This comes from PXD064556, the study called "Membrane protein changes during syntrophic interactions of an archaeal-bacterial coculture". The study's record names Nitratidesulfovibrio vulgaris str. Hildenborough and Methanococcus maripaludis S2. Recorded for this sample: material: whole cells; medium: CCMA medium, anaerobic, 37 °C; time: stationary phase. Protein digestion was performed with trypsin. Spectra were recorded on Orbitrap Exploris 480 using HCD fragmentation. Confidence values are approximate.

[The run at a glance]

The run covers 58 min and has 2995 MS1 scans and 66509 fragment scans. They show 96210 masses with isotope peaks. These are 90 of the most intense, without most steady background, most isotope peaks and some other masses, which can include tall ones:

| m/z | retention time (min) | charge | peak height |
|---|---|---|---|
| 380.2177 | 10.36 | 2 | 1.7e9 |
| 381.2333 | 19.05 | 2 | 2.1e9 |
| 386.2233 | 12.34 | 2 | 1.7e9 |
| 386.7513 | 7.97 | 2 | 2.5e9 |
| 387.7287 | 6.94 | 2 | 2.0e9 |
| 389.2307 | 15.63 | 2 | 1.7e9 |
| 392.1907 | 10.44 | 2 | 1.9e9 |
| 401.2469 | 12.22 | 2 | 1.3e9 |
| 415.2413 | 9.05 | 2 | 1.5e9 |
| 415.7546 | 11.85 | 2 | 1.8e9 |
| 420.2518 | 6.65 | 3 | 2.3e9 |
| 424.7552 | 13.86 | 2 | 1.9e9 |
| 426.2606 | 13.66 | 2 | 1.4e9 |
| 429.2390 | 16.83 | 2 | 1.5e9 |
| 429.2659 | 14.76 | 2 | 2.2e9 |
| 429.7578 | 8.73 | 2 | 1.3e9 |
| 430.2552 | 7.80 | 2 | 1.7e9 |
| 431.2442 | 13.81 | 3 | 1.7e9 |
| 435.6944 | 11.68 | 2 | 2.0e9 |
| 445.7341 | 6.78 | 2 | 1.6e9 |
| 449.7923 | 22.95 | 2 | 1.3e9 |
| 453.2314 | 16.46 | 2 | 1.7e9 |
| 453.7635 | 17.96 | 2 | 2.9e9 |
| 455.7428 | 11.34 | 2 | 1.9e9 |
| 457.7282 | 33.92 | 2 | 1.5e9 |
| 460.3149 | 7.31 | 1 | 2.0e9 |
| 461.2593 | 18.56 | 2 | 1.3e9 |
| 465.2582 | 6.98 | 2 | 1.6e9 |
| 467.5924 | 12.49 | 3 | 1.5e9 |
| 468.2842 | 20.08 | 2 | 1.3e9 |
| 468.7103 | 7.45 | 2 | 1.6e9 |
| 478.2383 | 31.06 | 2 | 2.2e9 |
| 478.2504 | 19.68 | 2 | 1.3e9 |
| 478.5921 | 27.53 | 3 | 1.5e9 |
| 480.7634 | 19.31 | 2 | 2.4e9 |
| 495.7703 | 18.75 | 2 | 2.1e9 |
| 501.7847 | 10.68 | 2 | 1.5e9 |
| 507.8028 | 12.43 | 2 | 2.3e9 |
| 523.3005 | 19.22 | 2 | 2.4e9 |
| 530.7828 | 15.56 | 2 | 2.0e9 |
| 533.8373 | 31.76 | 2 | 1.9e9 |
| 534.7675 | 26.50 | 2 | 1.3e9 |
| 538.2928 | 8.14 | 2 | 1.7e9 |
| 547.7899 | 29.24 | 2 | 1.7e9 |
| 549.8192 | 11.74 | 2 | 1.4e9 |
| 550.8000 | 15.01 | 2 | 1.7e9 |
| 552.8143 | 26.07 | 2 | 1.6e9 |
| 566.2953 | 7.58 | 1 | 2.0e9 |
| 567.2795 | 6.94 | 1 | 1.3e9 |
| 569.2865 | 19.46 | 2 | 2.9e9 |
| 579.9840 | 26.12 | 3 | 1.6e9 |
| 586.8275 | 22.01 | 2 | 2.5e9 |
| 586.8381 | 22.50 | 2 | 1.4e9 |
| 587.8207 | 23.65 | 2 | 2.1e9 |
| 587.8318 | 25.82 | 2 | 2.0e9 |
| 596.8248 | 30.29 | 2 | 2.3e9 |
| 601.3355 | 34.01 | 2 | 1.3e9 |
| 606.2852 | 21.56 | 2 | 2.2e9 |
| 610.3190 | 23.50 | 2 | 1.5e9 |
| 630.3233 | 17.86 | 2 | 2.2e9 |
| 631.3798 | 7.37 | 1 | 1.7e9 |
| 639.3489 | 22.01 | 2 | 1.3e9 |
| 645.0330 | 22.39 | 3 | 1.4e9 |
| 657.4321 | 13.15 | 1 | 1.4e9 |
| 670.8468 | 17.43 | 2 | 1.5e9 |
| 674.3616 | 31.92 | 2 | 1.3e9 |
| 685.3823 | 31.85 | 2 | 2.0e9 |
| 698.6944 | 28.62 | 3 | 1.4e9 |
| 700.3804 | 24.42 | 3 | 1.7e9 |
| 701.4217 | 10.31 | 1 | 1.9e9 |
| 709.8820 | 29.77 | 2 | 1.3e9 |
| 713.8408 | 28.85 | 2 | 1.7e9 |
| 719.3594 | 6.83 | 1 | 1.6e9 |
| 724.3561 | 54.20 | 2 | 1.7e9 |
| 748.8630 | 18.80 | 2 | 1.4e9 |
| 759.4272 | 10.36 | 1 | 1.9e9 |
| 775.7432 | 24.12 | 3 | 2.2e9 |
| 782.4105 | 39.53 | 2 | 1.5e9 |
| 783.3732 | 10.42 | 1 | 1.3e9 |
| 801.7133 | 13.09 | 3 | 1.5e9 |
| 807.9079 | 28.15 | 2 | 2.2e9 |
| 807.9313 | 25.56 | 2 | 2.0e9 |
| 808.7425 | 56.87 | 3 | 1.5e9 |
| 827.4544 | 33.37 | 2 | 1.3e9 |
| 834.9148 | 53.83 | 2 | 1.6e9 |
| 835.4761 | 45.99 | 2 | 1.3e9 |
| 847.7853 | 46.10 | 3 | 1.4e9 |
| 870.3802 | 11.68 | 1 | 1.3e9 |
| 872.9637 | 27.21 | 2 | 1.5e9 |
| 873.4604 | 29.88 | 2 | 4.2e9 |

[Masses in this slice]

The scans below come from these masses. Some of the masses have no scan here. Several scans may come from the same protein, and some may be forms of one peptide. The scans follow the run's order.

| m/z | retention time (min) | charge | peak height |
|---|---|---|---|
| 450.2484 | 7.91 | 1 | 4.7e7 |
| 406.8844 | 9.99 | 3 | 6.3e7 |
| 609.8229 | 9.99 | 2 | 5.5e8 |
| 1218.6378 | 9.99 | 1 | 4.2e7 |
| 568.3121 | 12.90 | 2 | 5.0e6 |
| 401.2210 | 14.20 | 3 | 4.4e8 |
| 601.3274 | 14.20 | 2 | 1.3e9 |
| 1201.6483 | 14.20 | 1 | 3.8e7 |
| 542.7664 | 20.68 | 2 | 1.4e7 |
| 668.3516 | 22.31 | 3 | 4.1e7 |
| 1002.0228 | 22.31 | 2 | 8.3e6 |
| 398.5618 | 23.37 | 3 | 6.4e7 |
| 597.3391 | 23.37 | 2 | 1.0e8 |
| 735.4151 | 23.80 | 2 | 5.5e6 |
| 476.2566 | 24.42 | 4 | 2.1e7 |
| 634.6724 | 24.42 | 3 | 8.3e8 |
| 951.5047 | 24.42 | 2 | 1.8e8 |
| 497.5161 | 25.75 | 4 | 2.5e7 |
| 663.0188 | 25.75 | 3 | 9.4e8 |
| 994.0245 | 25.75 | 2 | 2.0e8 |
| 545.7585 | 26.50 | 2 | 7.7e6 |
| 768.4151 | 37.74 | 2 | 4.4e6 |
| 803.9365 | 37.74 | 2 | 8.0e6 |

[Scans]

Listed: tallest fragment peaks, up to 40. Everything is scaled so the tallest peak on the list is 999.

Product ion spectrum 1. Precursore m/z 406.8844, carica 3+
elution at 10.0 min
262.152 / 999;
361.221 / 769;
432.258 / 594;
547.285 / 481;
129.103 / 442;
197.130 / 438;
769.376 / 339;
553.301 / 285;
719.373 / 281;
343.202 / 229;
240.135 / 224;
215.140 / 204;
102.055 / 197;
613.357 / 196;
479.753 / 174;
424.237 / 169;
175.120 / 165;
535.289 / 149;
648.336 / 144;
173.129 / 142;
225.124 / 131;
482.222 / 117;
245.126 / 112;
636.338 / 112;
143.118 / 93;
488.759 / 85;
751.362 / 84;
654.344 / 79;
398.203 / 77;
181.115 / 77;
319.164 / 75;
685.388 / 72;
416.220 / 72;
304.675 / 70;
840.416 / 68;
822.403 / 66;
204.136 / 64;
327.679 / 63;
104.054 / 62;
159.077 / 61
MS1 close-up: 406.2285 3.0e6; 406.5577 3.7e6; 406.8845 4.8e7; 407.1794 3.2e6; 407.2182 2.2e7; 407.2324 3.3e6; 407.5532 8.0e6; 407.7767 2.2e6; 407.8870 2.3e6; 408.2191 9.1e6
Interpretation: ELEKATDAVSR
Conf.: 99%
Peak labels:
102.055 a1
175.120 y1
181.115 y3^2
215.140 a2
225.124 b2-18
245.126 y2-17
262.152 y2
327.679 b6-18^2
361.221 y3
416.220 internal-KATD
424.237 y8^2
432.258 y4
479.753 y9-18^2
488.759 y9^2
547.285 y5
553.301 b5-18
648.336 y6
654.344 b6-18
719.373 y7
769.376 b7-18
840.416 b8-18

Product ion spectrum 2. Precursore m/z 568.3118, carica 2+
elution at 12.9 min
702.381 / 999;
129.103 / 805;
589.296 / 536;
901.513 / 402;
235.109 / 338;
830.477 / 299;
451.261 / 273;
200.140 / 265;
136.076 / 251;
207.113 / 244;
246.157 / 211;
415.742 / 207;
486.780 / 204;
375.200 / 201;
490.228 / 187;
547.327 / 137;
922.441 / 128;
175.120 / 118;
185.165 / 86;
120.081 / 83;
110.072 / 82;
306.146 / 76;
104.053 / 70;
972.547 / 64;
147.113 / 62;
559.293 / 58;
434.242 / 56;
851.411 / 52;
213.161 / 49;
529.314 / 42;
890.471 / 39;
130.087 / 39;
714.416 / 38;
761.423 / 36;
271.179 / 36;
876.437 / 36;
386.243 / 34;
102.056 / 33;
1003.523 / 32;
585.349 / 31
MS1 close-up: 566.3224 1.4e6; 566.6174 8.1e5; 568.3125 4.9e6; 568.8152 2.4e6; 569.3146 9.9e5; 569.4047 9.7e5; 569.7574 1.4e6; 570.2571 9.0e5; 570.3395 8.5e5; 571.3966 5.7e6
Interpretation: YAAKLVDEAR
Conf.: 99%
Peak labels:
102.056 imm E
136.076 imm Y
175.120 y1
185.165 internal-LV-28
200.140 internal-AK
207.113 a2
213.161 internal-LV
235.109 b2
246.157 y2
271.179 internal-AAK
306.146 b3
375.200 y3
415.742 y7^2
434.242 b4
451.261 y8^2
486.780 y9^2
490.228 y4
529.314 b5-18
547.327 b5
589.296 y5
702.381 y6
761.423 b7
830.477 y7
890.471 b8
901.513 y8
972.547 y9

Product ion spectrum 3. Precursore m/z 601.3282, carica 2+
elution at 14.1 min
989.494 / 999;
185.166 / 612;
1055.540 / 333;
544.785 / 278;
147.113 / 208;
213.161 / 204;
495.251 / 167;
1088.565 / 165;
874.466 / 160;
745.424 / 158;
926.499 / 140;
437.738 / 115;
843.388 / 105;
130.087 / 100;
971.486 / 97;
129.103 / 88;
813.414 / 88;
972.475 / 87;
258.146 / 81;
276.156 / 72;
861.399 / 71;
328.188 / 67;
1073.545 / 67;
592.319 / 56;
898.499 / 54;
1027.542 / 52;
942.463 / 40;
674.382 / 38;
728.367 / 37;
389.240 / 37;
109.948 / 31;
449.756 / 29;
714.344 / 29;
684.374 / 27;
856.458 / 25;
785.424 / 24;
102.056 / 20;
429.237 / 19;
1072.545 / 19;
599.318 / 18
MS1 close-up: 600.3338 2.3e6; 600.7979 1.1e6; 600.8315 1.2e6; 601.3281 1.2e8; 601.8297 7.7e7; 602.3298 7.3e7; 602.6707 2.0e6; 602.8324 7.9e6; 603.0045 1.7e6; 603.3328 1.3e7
Interpretation: LVDEARELEK
Conf.: 99%
Peak labels:
102.056 imm E
129.103 y1-18
130.087 y1-17
147.113 y1
185.166 a2
213.161 b2
258.146 y2-18
276.156 y2
328.188 b3
389.240 y3
437.738 y7^2
495.251 y8^2
544.785 y9^2
592.319 precursor-18^2
674.382 y5
684.374 b6
745.424 y6
813.414 b7
856.458 y7-18
874.466 y7
898.499 a8
926.499 b8
971.486 y8-18
972.475 y8-17
989.494 y8
1027.542 a9
1055.540 b9
1088.565 y9

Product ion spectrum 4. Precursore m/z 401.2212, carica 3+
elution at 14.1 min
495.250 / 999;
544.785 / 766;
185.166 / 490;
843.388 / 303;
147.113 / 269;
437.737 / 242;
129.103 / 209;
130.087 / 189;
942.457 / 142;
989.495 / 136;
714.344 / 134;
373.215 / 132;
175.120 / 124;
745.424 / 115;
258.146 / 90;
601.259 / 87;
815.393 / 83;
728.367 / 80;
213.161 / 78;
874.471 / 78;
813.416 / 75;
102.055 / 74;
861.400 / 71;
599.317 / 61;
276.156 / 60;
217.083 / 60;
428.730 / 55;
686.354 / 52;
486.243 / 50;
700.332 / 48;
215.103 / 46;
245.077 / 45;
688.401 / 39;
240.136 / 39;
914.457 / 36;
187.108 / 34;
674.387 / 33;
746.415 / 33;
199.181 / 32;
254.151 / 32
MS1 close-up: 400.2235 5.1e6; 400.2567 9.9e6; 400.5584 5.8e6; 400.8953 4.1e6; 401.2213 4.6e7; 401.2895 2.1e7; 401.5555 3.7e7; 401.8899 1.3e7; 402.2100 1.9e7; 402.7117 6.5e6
Same neutral mass as scan 3, in a different charge state and at about the same time. Recurring here: scan 3's y2, y5, y6, y7, y7^2, y8, y8^2 and y9^2.
Interpretation: LVDEARELEK
Conf.: 99%
Peak labels:
102.055 imm E
129.103 y1-18
130.087 y1-17
147.113 y1
185.166 a2
187.108 internal-VD-28
213.161 b2
215.103 internal-VD
217.083 internal-DE-28
245.077 internal-DE
258.146 y2-18
276.156 y2
373.215 y6^2
428.730 y7-18^2
437.737 y7^2
486.243 y8-18^2
495.250 y8^2
544.785 y9^2
674.387 y5
745.424 y6
813.416 b7
874.471 y7
989.495 y8

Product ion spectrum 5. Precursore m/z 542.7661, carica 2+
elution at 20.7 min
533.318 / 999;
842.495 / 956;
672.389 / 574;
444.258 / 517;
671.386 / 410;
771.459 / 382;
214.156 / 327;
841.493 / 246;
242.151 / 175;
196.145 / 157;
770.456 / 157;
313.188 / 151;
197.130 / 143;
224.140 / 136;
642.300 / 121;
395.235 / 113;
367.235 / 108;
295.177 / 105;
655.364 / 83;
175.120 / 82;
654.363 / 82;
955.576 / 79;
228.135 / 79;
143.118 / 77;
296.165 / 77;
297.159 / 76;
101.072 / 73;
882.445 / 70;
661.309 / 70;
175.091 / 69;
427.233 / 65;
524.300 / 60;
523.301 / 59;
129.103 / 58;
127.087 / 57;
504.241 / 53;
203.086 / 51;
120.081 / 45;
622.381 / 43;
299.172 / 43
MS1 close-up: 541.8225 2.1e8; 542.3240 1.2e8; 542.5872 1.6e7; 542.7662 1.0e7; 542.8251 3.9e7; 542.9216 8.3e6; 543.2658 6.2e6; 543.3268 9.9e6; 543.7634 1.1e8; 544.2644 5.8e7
Interpretation: AMAAFVM[+15.9949]AEK
Conf.: 60%
Peak labels:
120.081 imm F
129.103 y1-18
175.091 a2
203.086 b2
882.445 y8
Probable co-eluting peptide: QLAVQVPTAR, charge 2, m/z 541.82; its peaks: y1 175.120, b2 242.151, b3 313.188, y4 444.258, y6 671.386, y7 770.456, y8 841.493

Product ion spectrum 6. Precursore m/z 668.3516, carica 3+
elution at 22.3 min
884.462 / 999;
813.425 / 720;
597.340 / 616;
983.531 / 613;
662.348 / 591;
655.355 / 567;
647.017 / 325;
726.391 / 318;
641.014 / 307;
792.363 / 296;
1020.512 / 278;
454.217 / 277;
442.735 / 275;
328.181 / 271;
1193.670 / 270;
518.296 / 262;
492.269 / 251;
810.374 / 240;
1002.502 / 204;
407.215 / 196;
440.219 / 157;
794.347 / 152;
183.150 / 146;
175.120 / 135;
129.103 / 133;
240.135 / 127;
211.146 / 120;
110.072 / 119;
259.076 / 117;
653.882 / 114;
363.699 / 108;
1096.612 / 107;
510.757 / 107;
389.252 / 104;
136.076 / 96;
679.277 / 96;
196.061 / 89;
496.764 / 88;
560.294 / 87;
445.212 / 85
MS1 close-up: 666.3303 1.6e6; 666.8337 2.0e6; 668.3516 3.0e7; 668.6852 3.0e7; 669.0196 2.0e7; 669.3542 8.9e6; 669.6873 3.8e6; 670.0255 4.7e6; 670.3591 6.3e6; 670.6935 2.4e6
Interpretation: EM[+15.9949]EKYIPIVASAHETIR
Conf.: 99%
Peak labels:
110.072 imm H
136.076 imm Y
175.120 y1
183.150 internal-IP-28
211.146 internal-IP
259.076 b2-18
328.181 y5^2
363.699 y6^2
389.252 y3
407.215 y7^2
442.735 y8^2
445.212 b7-18^2
454.217 b7^2
492.269 y9^2
510.757 b8^2
518.296 y4
560.294 b9^2
597.340 y11^2
647.017 precursor-64^3
653.882 y12^2
655.355 y5
662.348 precursor-18^3
679.277 b5-18
726.391 y6
792.363 b6-18
810.374 b6
813.425 y7
884.462 y8
983.531 y9
1002.502 b8-18
1020.512 b8
1096.612 y10
1193.670 y11

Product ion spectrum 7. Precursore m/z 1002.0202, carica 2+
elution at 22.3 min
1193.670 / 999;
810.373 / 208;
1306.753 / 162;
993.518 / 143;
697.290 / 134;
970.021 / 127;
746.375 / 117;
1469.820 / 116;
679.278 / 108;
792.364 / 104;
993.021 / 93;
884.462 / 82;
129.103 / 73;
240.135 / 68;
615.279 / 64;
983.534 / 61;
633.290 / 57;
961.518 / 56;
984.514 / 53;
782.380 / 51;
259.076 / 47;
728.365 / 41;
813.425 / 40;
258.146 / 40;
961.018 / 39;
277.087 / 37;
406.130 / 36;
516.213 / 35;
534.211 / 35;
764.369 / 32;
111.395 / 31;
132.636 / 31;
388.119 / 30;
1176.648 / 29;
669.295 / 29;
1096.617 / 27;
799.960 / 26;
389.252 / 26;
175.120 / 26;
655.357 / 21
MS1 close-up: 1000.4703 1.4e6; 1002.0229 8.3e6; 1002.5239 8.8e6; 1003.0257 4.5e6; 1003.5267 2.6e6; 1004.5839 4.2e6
Same neutral mass as scan 6, at another charge and at about the same time. Recurring here: that scan's y1, y3, y5, y7, y8, y9, y10 and y11.
Interpretation: EM[+15.9949]EKYIPIVASAHETIR
Conf.: 99%
Peak labels:
175.120 y1
240.135 internal-EK-18
258.146 internal-EK
259.076 b2-18
277.087 b2
388.119 b3-18
389.252 y3
406.130 b3
516.213 b4-18
633.290 b5-64
655.357 y5
669.295 a5
679.278 b5-18
697.290 b5
746.375 b6-64
782.380 a6
792.364 b6-18
810.373 b6
813.425 y7
884.462 y8
970.021 precursor-64^2
983.534 y9
993.021 precursor-18^2
993.518 precursor-17^2
1096.617 y10
1176.648 y11-17
1193.670 y11
1306.753 y12
1469.820 y13

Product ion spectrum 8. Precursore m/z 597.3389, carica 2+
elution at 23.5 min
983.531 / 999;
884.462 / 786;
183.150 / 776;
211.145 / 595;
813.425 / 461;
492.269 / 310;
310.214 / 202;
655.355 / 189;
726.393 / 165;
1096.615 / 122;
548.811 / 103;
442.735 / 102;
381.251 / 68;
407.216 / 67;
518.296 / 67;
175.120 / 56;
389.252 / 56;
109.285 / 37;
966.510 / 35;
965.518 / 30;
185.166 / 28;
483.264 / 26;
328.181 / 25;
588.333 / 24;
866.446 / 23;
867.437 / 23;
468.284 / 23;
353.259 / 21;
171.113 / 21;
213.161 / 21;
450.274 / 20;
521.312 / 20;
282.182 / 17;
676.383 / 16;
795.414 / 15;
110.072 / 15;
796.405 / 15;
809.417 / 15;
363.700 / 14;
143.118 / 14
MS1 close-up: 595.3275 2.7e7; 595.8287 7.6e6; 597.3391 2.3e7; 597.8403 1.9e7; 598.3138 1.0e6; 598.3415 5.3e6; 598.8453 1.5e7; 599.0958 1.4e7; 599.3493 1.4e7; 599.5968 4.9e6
Against scan 7, the neutral mass is about 809.36 Da lighter. The peaks in common include that scan's y1, y3, y5, y7, y8, y9 and y10.
Interpretation: PIVASAHETIR
Conf.: 99%
Peak labels:
110.072 imm H
143.118 internal-VA-28
171.113 internal-VA
175.120 y1
183.150 a2
185.166 internal-IV-28
211.145 b2
213.161 internal-IV
310.214 b3
328.181 y5^2
353.259 a4
363.700 y6^2
381.251 b4
389.252 y3
407.216 y7^2
442.735 y8^2
450.274 b5-18
468.284 b5
483.264 y9-18^2
492.269 y9^2
518.296 y4
521.312 b6-18
548.811 y10^2
588.333 precursor-18^2
655.355 y5
676.383 b7
726.393 y6
795.414 y7-18
796.405 y7-17
813.425 y7
866.446 y8-18
867.437 y8-17
884.462 y8
965.518 y9-18
966.510 y9-17
983.531 y9
1096.615 y10

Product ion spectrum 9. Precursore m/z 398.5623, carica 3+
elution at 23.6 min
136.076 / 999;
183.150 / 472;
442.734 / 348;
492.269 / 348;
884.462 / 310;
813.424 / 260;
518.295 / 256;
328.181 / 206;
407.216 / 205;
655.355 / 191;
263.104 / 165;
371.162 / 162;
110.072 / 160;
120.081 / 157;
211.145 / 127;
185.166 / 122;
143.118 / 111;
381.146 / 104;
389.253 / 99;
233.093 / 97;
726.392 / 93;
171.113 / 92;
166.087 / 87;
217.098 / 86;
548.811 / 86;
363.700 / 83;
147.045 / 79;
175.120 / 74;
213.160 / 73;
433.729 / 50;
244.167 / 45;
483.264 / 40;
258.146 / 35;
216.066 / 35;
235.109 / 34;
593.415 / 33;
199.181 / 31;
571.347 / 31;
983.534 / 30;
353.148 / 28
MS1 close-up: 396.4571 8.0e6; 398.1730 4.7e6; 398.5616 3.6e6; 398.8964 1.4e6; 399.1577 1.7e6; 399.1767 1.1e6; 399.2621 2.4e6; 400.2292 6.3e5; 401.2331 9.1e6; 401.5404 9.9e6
The same neutral mass as scan 8, at another charge and at about the same time. Shared peaks include scan 8's y6^2, y7, y7^2, y8, y8^2, y9, y9^2 and y10^2.
Interpretation: PIVASAHETIR
Conf.: 99%
Peak labels:
110.072 imm H
143.118 internal-VA-28
171.113 internal-VA
175.120 y1
183.150 a2
185.166 internal-IV-28
211.145 b2
213.160 internal-IV
258.146 internal-VAS
328.181 y5^2
363.700 y6^2
389.253 y3
407.216 y7^2
433.729 y8-18^2
442.734 y8^2
483.264 y9-18^2
492.269 y9^2
518.295 y4
548.811 y10^2
655.355 y5
726.392 y6
813.424 y7
884.462 y8
983.534 y9

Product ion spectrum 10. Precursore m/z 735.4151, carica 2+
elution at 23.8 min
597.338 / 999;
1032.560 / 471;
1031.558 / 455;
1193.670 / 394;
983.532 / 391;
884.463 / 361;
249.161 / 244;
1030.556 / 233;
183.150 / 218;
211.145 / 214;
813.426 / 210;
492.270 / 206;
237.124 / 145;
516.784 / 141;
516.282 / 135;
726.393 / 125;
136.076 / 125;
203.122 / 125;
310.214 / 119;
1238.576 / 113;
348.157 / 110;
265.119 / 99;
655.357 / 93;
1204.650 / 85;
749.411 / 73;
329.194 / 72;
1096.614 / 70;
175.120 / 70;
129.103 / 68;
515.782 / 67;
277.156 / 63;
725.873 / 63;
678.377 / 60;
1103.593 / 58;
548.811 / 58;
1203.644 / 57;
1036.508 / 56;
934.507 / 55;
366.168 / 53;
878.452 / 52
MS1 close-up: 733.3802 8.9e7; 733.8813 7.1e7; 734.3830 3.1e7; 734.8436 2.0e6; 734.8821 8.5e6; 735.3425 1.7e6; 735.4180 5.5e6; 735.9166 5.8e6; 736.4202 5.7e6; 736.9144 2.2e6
Against scan 9, this peptide measures about 276.15 Da heavier. Recurring here: scan 9's y1, y5, y6, y7, y8, y9, y9^2 and y10^2.
Interpretation: YIPIVASAHETIR
Conf.: 99%
Peak labels:
136.076 imm Y
175.120 y1
183.150 internal-IP-28
211.145 internal-IP
249.161 a2
277.156 b2
310.214 internal-PIV
492.270 y9^2
548.811 y10^2
597.338 y11^2
655.357 y5
726.393 y6
813.426 y7
884.463 y8
983.532 y9
1096.614 y10
1193.670 y11

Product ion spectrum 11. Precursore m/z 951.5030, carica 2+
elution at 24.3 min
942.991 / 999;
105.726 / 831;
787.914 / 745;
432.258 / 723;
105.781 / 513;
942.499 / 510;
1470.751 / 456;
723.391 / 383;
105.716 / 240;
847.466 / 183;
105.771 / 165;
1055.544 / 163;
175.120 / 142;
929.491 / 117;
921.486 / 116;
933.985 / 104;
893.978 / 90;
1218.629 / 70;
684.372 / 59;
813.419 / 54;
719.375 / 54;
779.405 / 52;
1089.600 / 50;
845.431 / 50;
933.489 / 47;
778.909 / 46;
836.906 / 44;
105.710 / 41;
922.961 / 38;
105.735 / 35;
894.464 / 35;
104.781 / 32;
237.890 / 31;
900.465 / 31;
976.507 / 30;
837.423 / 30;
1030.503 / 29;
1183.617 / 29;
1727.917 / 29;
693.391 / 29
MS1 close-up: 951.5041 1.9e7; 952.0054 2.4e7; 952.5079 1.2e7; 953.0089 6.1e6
Relative to scan 1, this peptide measures about 683.36 Da heavier. The peaks in common include that scan's y1, y4 and y7.
Interpretation: LVDEARELEKATDAVSR
Conf.: 99%
Peak labels:
175.120 y1
432.258 y4
684.372 b6
719.375 y7
723.391 y13^2
778.909 y14-18^2
779.405 y14-17^2
787.914 y14^2
813.419 b7
836.906 y15-17^2
845.431 y15^2
847.466 y8
942.499 precursor-18^2
942.991 precursor-17^2
976.507 y9
1055.544 b9
1089.600 y10
1218.629 y11
1470.751 b13

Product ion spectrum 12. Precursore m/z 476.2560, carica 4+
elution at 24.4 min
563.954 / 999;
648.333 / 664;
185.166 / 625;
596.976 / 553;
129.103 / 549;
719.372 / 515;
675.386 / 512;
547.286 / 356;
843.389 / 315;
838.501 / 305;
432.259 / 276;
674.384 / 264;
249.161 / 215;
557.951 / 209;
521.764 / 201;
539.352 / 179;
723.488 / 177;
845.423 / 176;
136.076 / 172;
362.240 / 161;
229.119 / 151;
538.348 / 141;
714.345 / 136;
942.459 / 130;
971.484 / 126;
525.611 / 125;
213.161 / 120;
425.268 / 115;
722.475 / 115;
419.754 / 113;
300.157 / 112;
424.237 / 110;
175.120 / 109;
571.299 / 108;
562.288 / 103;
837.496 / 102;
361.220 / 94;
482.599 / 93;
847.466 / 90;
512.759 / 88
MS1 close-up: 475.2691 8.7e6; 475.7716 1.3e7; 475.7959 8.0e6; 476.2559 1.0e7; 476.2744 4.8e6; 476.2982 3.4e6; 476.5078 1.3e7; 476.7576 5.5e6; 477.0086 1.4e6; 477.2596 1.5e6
Same neutral mass as scan 11, at another charge and at about the same time. Shared peaks include that scan's y1, y4, y7, y8 and y15^2.
Interpretation: LVDEARELEKATDAVSR
Conf.: 99%
Peak labels:
175.120 y1
185.166 a2
213.161 b2
361.220 y3
424.237 y8^2
432.259 y4
482.599 y13^3
525.611 y14^3
547.286 y5
563.954 y15^3
596.976 y16^3
648.333 y6
719.372 y7
845.423 y15^2
847.466 y8

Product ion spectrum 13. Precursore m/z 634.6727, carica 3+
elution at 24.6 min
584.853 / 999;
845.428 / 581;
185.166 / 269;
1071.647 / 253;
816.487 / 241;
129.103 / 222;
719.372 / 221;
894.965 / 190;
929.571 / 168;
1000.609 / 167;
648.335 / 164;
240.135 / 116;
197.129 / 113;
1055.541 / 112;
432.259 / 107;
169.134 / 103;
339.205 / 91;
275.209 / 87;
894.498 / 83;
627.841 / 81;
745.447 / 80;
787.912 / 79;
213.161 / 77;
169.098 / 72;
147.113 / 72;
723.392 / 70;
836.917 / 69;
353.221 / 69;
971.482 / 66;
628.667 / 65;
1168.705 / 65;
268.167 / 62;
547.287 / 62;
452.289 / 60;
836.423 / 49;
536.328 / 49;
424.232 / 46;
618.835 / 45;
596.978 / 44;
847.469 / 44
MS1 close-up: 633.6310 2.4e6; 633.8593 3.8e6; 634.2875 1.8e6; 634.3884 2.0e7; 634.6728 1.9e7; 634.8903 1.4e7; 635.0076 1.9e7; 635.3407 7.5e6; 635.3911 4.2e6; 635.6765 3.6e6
Same neutral mass as scan 12, at another charge and at about the same time. Shared peaks include that scan's b2, y4, y5, y6, y7, y8, y15^2 and y16^3.
Interpretation: LVDEARELEKATDAVSR
Conf.: 99%
Peak labels:
185.166 a2
213.161 b2
432.259 y4
547.287 y5
596.978 y16^3
618.835 b11-18^2
627.841 b11^2
628.667 precursor-18^3
648.335 y6
719.372 y7
723.392 y13^2
787.912 y14^2
836.423 y15-18^2
836.917 y15-17^2
845.428 y15^2
847.469 y8
894.965 y16^2
1055.541 b9
Probable co-eluting peptide: VPAALAEELVKK, charge 2, m/z 634.39; its peaks: y1 147.113, b2 197.129, b3 268.167, y2 275.209, b4 339.205, b5 452.289, y6 745.447, y7 816.487, b9 894.498, y8 929.571, y9 1000.609, y10 1071.647, y11 1168.705

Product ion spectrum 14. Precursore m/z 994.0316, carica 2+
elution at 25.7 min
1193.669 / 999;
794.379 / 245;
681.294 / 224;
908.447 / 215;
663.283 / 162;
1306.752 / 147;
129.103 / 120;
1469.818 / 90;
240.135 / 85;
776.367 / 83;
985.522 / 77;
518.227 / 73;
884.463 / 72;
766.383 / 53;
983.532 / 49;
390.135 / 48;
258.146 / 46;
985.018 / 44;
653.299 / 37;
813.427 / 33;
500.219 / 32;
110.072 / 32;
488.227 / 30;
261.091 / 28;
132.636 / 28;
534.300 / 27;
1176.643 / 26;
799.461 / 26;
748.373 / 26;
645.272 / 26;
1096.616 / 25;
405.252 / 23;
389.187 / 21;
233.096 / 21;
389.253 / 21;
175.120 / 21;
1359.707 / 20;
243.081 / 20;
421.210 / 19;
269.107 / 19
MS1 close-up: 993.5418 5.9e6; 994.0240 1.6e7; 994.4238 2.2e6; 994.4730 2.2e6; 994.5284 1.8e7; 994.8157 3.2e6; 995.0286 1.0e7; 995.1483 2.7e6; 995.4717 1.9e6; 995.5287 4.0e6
Against scan 7, the neutral mass is about 15.98 Da lighter. Shared peaks include that scan's y3, y7, y8, y9, y10, y11, y12 and y13. Shifted by that mass: that scan's b6 to 794.379.
Interpretation: EMEKYIPIVASAHETIR
Conf.: 99%
Peak labels:
110.072 imm H
175.120 y1
233.096 a2
240.135 internal-EK-18
243.081 b2-18
258.146 internal-EK
261.091 b2
389.187 internal-MEK
389.253 y3
390.135 b3
405.252 internal-KYI
421.210 internal-EKY
500.219 b4-18
518.227 b4
653.299 a5
663.283 b5-18
681.294 b5
766.383 a6
776.367 b6-18
794.379 b6
799.461 y14^2
813.427 y7
884.463 y8
983.532 y9
985.018 precursor-18^2
985.522 precursor-18^2 iso1
1096.616 y10
1176.643 y11-17
1193.669 y11
1306.752 y12
1469.818 y13

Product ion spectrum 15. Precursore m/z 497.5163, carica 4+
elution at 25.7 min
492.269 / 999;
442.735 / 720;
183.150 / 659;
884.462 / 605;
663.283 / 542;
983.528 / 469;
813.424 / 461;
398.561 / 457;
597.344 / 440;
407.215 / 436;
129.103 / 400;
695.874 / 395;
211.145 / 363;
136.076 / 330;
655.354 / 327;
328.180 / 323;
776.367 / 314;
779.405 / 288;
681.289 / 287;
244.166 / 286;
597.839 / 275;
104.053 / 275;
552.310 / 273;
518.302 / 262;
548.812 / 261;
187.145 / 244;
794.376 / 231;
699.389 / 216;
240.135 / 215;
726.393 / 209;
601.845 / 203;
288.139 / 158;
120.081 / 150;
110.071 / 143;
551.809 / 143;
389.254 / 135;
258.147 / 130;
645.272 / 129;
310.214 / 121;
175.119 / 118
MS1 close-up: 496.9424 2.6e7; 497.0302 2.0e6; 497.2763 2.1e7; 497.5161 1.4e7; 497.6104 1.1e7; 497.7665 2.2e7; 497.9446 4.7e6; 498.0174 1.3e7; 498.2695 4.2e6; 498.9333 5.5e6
Same neutral mass as scan 14, at another charge and at about the same time. The peaks in common include that scan's b5, b6, y1, y3, y7, y8 and y9.
Interpretation: EMEKYIPIVASAHETIR
Conf.: 99%
Peak labels:
104.053 imm M
110.071 imm H
136.076 imm Y
175.119 y1
183.150 internal-IP-28
211.145 internal-IP
240.135 internal-EK-18
258.147 internal-EK
310.214 internal-PIV
328.180 y5^2
389.254 y3
398.561 y11^3
407.215 y7^2
442.735 y8^2
492.269 y9^2
548.812 y10^2
655.354 y5
663.283 b5-18
681.289 b5
726.393 y6
776.367 b6-18
794.376 b6
813.424 y7
884.462 y8
983.528 y9

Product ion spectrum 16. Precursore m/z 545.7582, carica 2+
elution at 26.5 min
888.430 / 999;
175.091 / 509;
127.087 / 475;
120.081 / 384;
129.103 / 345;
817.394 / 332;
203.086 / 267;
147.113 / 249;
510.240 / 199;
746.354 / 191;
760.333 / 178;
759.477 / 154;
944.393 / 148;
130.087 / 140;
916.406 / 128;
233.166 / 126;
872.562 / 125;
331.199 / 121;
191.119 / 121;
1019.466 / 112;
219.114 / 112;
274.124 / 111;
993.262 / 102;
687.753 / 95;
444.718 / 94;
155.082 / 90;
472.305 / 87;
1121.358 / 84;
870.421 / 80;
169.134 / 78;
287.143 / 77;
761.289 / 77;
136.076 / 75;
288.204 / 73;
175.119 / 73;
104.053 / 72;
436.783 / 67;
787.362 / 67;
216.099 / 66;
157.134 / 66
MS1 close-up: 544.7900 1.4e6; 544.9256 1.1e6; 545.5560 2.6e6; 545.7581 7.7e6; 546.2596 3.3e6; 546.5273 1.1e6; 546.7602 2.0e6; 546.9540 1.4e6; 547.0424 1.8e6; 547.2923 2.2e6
Interpretation: AMAAFVMAEK plus a sodium ion in place of a proton (+21.982 Da), site not determined
Conf.: 90%
Peak labels:
104.053 imm M
120.081 imm F
129.103 y1-18
130.087 y1-17
147.113 y1
175.091 a2
191.119 internal-AF-28
203.086 b2
219.114 internal-AF
274.124 b3
444.718 y8^2
510.240 y9^2
746.354 y6
817.394 y7
870.421 y8-18
888.430 y8
1019.466 y9

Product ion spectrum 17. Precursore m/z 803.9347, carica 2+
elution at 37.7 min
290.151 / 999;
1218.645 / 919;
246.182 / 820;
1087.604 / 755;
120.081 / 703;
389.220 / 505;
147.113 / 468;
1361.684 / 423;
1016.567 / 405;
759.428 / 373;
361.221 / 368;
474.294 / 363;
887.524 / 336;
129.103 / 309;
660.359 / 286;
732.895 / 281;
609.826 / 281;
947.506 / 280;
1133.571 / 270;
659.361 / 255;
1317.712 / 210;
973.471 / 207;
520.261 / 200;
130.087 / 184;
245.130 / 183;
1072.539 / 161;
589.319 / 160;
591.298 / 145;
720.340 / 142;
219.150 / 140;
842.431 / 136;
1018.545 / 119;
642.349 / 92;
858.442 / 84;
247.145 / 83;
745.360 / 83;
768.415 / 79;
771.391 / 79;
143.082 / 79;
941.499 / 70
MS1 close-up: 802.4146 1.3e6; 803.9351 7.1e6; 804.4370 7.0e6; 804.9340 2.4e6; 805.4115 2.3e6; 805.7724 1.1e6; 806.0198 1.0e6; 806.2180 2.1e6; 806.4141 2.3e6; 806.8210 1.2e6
Interpretation: AAFVMAEKVADIDVK
Conf.: 99%
Peak labels:
120.081 imm F
129.103 y1-18
130.087 y1-17
143.082 b2
147.113 y1
219.150 internal-FV-28
246.182 y2
247.145 internal-FV
290.151 b3
389.220 b4
474.294 y4
520.261 b5
589.319 y5
591.298 b6
609.826 y11^2
642.349 y6-18
659.361 y12^2
660.359 y6
720.340 b7
732.895 y13^2
759.428 y7
768.415 y14^2
887.524 y8
947.506 b9
1016.567 y9
1018.545 b10
1087.604 y10
1133.571 b11
1218.645 y11
1317.712 y12
1361.684 b13

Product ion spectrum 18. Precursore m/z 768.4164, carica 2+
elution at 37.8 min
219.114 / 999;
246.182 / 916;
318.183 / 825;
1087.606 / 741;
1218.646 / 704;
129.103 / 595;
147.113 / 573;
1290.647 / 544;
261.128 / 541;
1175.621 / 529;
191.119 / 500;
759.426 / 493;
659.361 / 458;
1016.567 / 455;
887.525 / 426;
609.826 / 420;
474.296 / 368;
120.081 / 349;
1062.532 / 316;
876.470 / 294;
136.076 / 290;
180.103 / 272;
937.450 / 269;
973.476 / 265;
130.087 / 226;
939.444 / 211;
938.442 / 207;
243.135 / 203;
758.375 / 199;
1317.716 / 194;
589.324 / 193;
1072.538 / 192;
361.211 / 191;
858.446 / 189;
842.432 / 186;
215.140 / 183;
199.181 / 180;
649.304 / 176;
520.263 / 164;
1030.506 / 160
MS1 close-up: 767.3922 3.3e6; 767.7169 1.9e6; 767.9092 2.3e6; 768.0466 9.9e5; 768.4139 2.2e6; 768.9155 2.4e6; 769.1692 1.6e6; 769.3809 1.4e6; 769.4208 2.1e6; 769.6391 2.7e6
Against scan 17, this peptide measures about 71.04 Da lighter. The two peak together, so the shorter may have broken off the longer in the ion source. Shared peaks include that scan's y7, y8, y9, y10, y11, y11^2, y12 and y12^2. Shifted by that mass: that scan's b3 to 219.114 (b2 here), b4 to 318.183 (b3 here), b6 to 520.263 (b5 here), b7 to 649.304 (b6 here), b9 to 876.470 (b8 here).
Interpretation: AFVMAEKVADIDVK
Conf.: 99%
Peak labels:
120.081 imm F
129.103 y1-18
130.087 y1-17
147.113 y1
191.119 a2
219.114 b2
246.182 y2
318.183 b3
361.211 y3
474.296 y4
520.263 b5
589.324 y5
609.826 y11^2
649.304 b6
659.361 y12^2
759.426 y7
876.470 b8
887.525 y8
1016.567 y9
1062.532 b10
1087.606 y10
1175.621 b11
1218.646 y11
1290.647 b12
1317.716 y12

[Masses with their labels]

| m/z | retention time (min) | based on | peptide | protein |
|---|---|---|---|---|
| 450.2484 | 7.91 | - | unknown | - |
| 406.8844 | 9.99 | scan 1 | ELEKATDAVSR | mtd |
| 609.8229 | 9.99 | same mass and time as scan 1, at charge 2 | ELEKATDAVSR | mtd |
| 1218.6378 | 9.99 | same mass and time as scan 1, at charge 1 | ELEKATDAVSR | mtd |
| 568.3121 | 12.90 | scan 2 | YAAKLVDEAR | mtd |
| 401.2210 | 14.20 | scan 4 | LVDEARELEK | mtd |
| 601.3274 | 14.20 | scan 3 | LVDEARELEK | mtd |
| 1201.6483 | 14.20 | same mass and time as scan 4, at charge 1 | LVDEARELEK | mtd |
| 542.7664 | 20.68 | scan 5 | AMAAFVM[+15.9949]AEK (uncertain) | mtd, if the peptide is right |
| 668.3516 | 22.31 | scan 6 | EM[+15.9949]EKYIPIVASAHETIR | mtd |
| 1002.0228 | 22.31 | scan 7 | EM[+15.9949]EKYIPIVASAHETIR | mtd |
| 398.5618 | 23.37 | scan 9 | PIVASAHETIR | mtd |
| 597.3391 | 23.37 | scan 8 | PIVASAHETIR | mtd |
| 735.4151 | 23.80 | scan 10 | YIPIVASAHETIR | mtd |
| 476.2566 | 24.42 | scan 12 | LVDEARELEKATDAVSR | mtd |
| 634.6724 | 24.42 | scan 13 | LVDEARELEKATDAVSR | mtd |
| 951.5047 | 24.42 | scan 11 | LVDEARELEKATDAVSR | mtd |
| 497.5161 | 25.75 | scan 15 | EMEKYIPIVASAHETIR | mtd |
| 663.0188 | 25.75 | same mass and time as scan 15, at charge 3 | EMEKYIPIVASAHETIR | mtd |
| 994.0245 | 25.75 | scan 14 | EMEKYIPIVASAHETIR | mtd |
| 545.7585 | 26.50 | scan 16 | AMAAFVMAEK, carrying a sodium ion in place of a proton (+21.982 Da) at an undetermined site | mtd |
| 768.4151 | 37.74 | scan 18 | AFVMAEKVADIDVK | mtd |
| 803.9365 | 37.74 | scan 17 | AAFVMAEKVADIDVK | mtd |

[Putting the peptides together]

- Scans 1, 2, 3, 4, 6, 7, 8, 9, 10, 11, 12, 13, 14, 15, 16, 17 and 18: 10 peptides of F420-dependent methylenetetrahydromethanopterin dehydrogenase (mtd, Q6M099, Methanococcus maripaludis). These scans cover residues 197-213 and 220-257 of its 277 residues. Scan 5 may belong here too.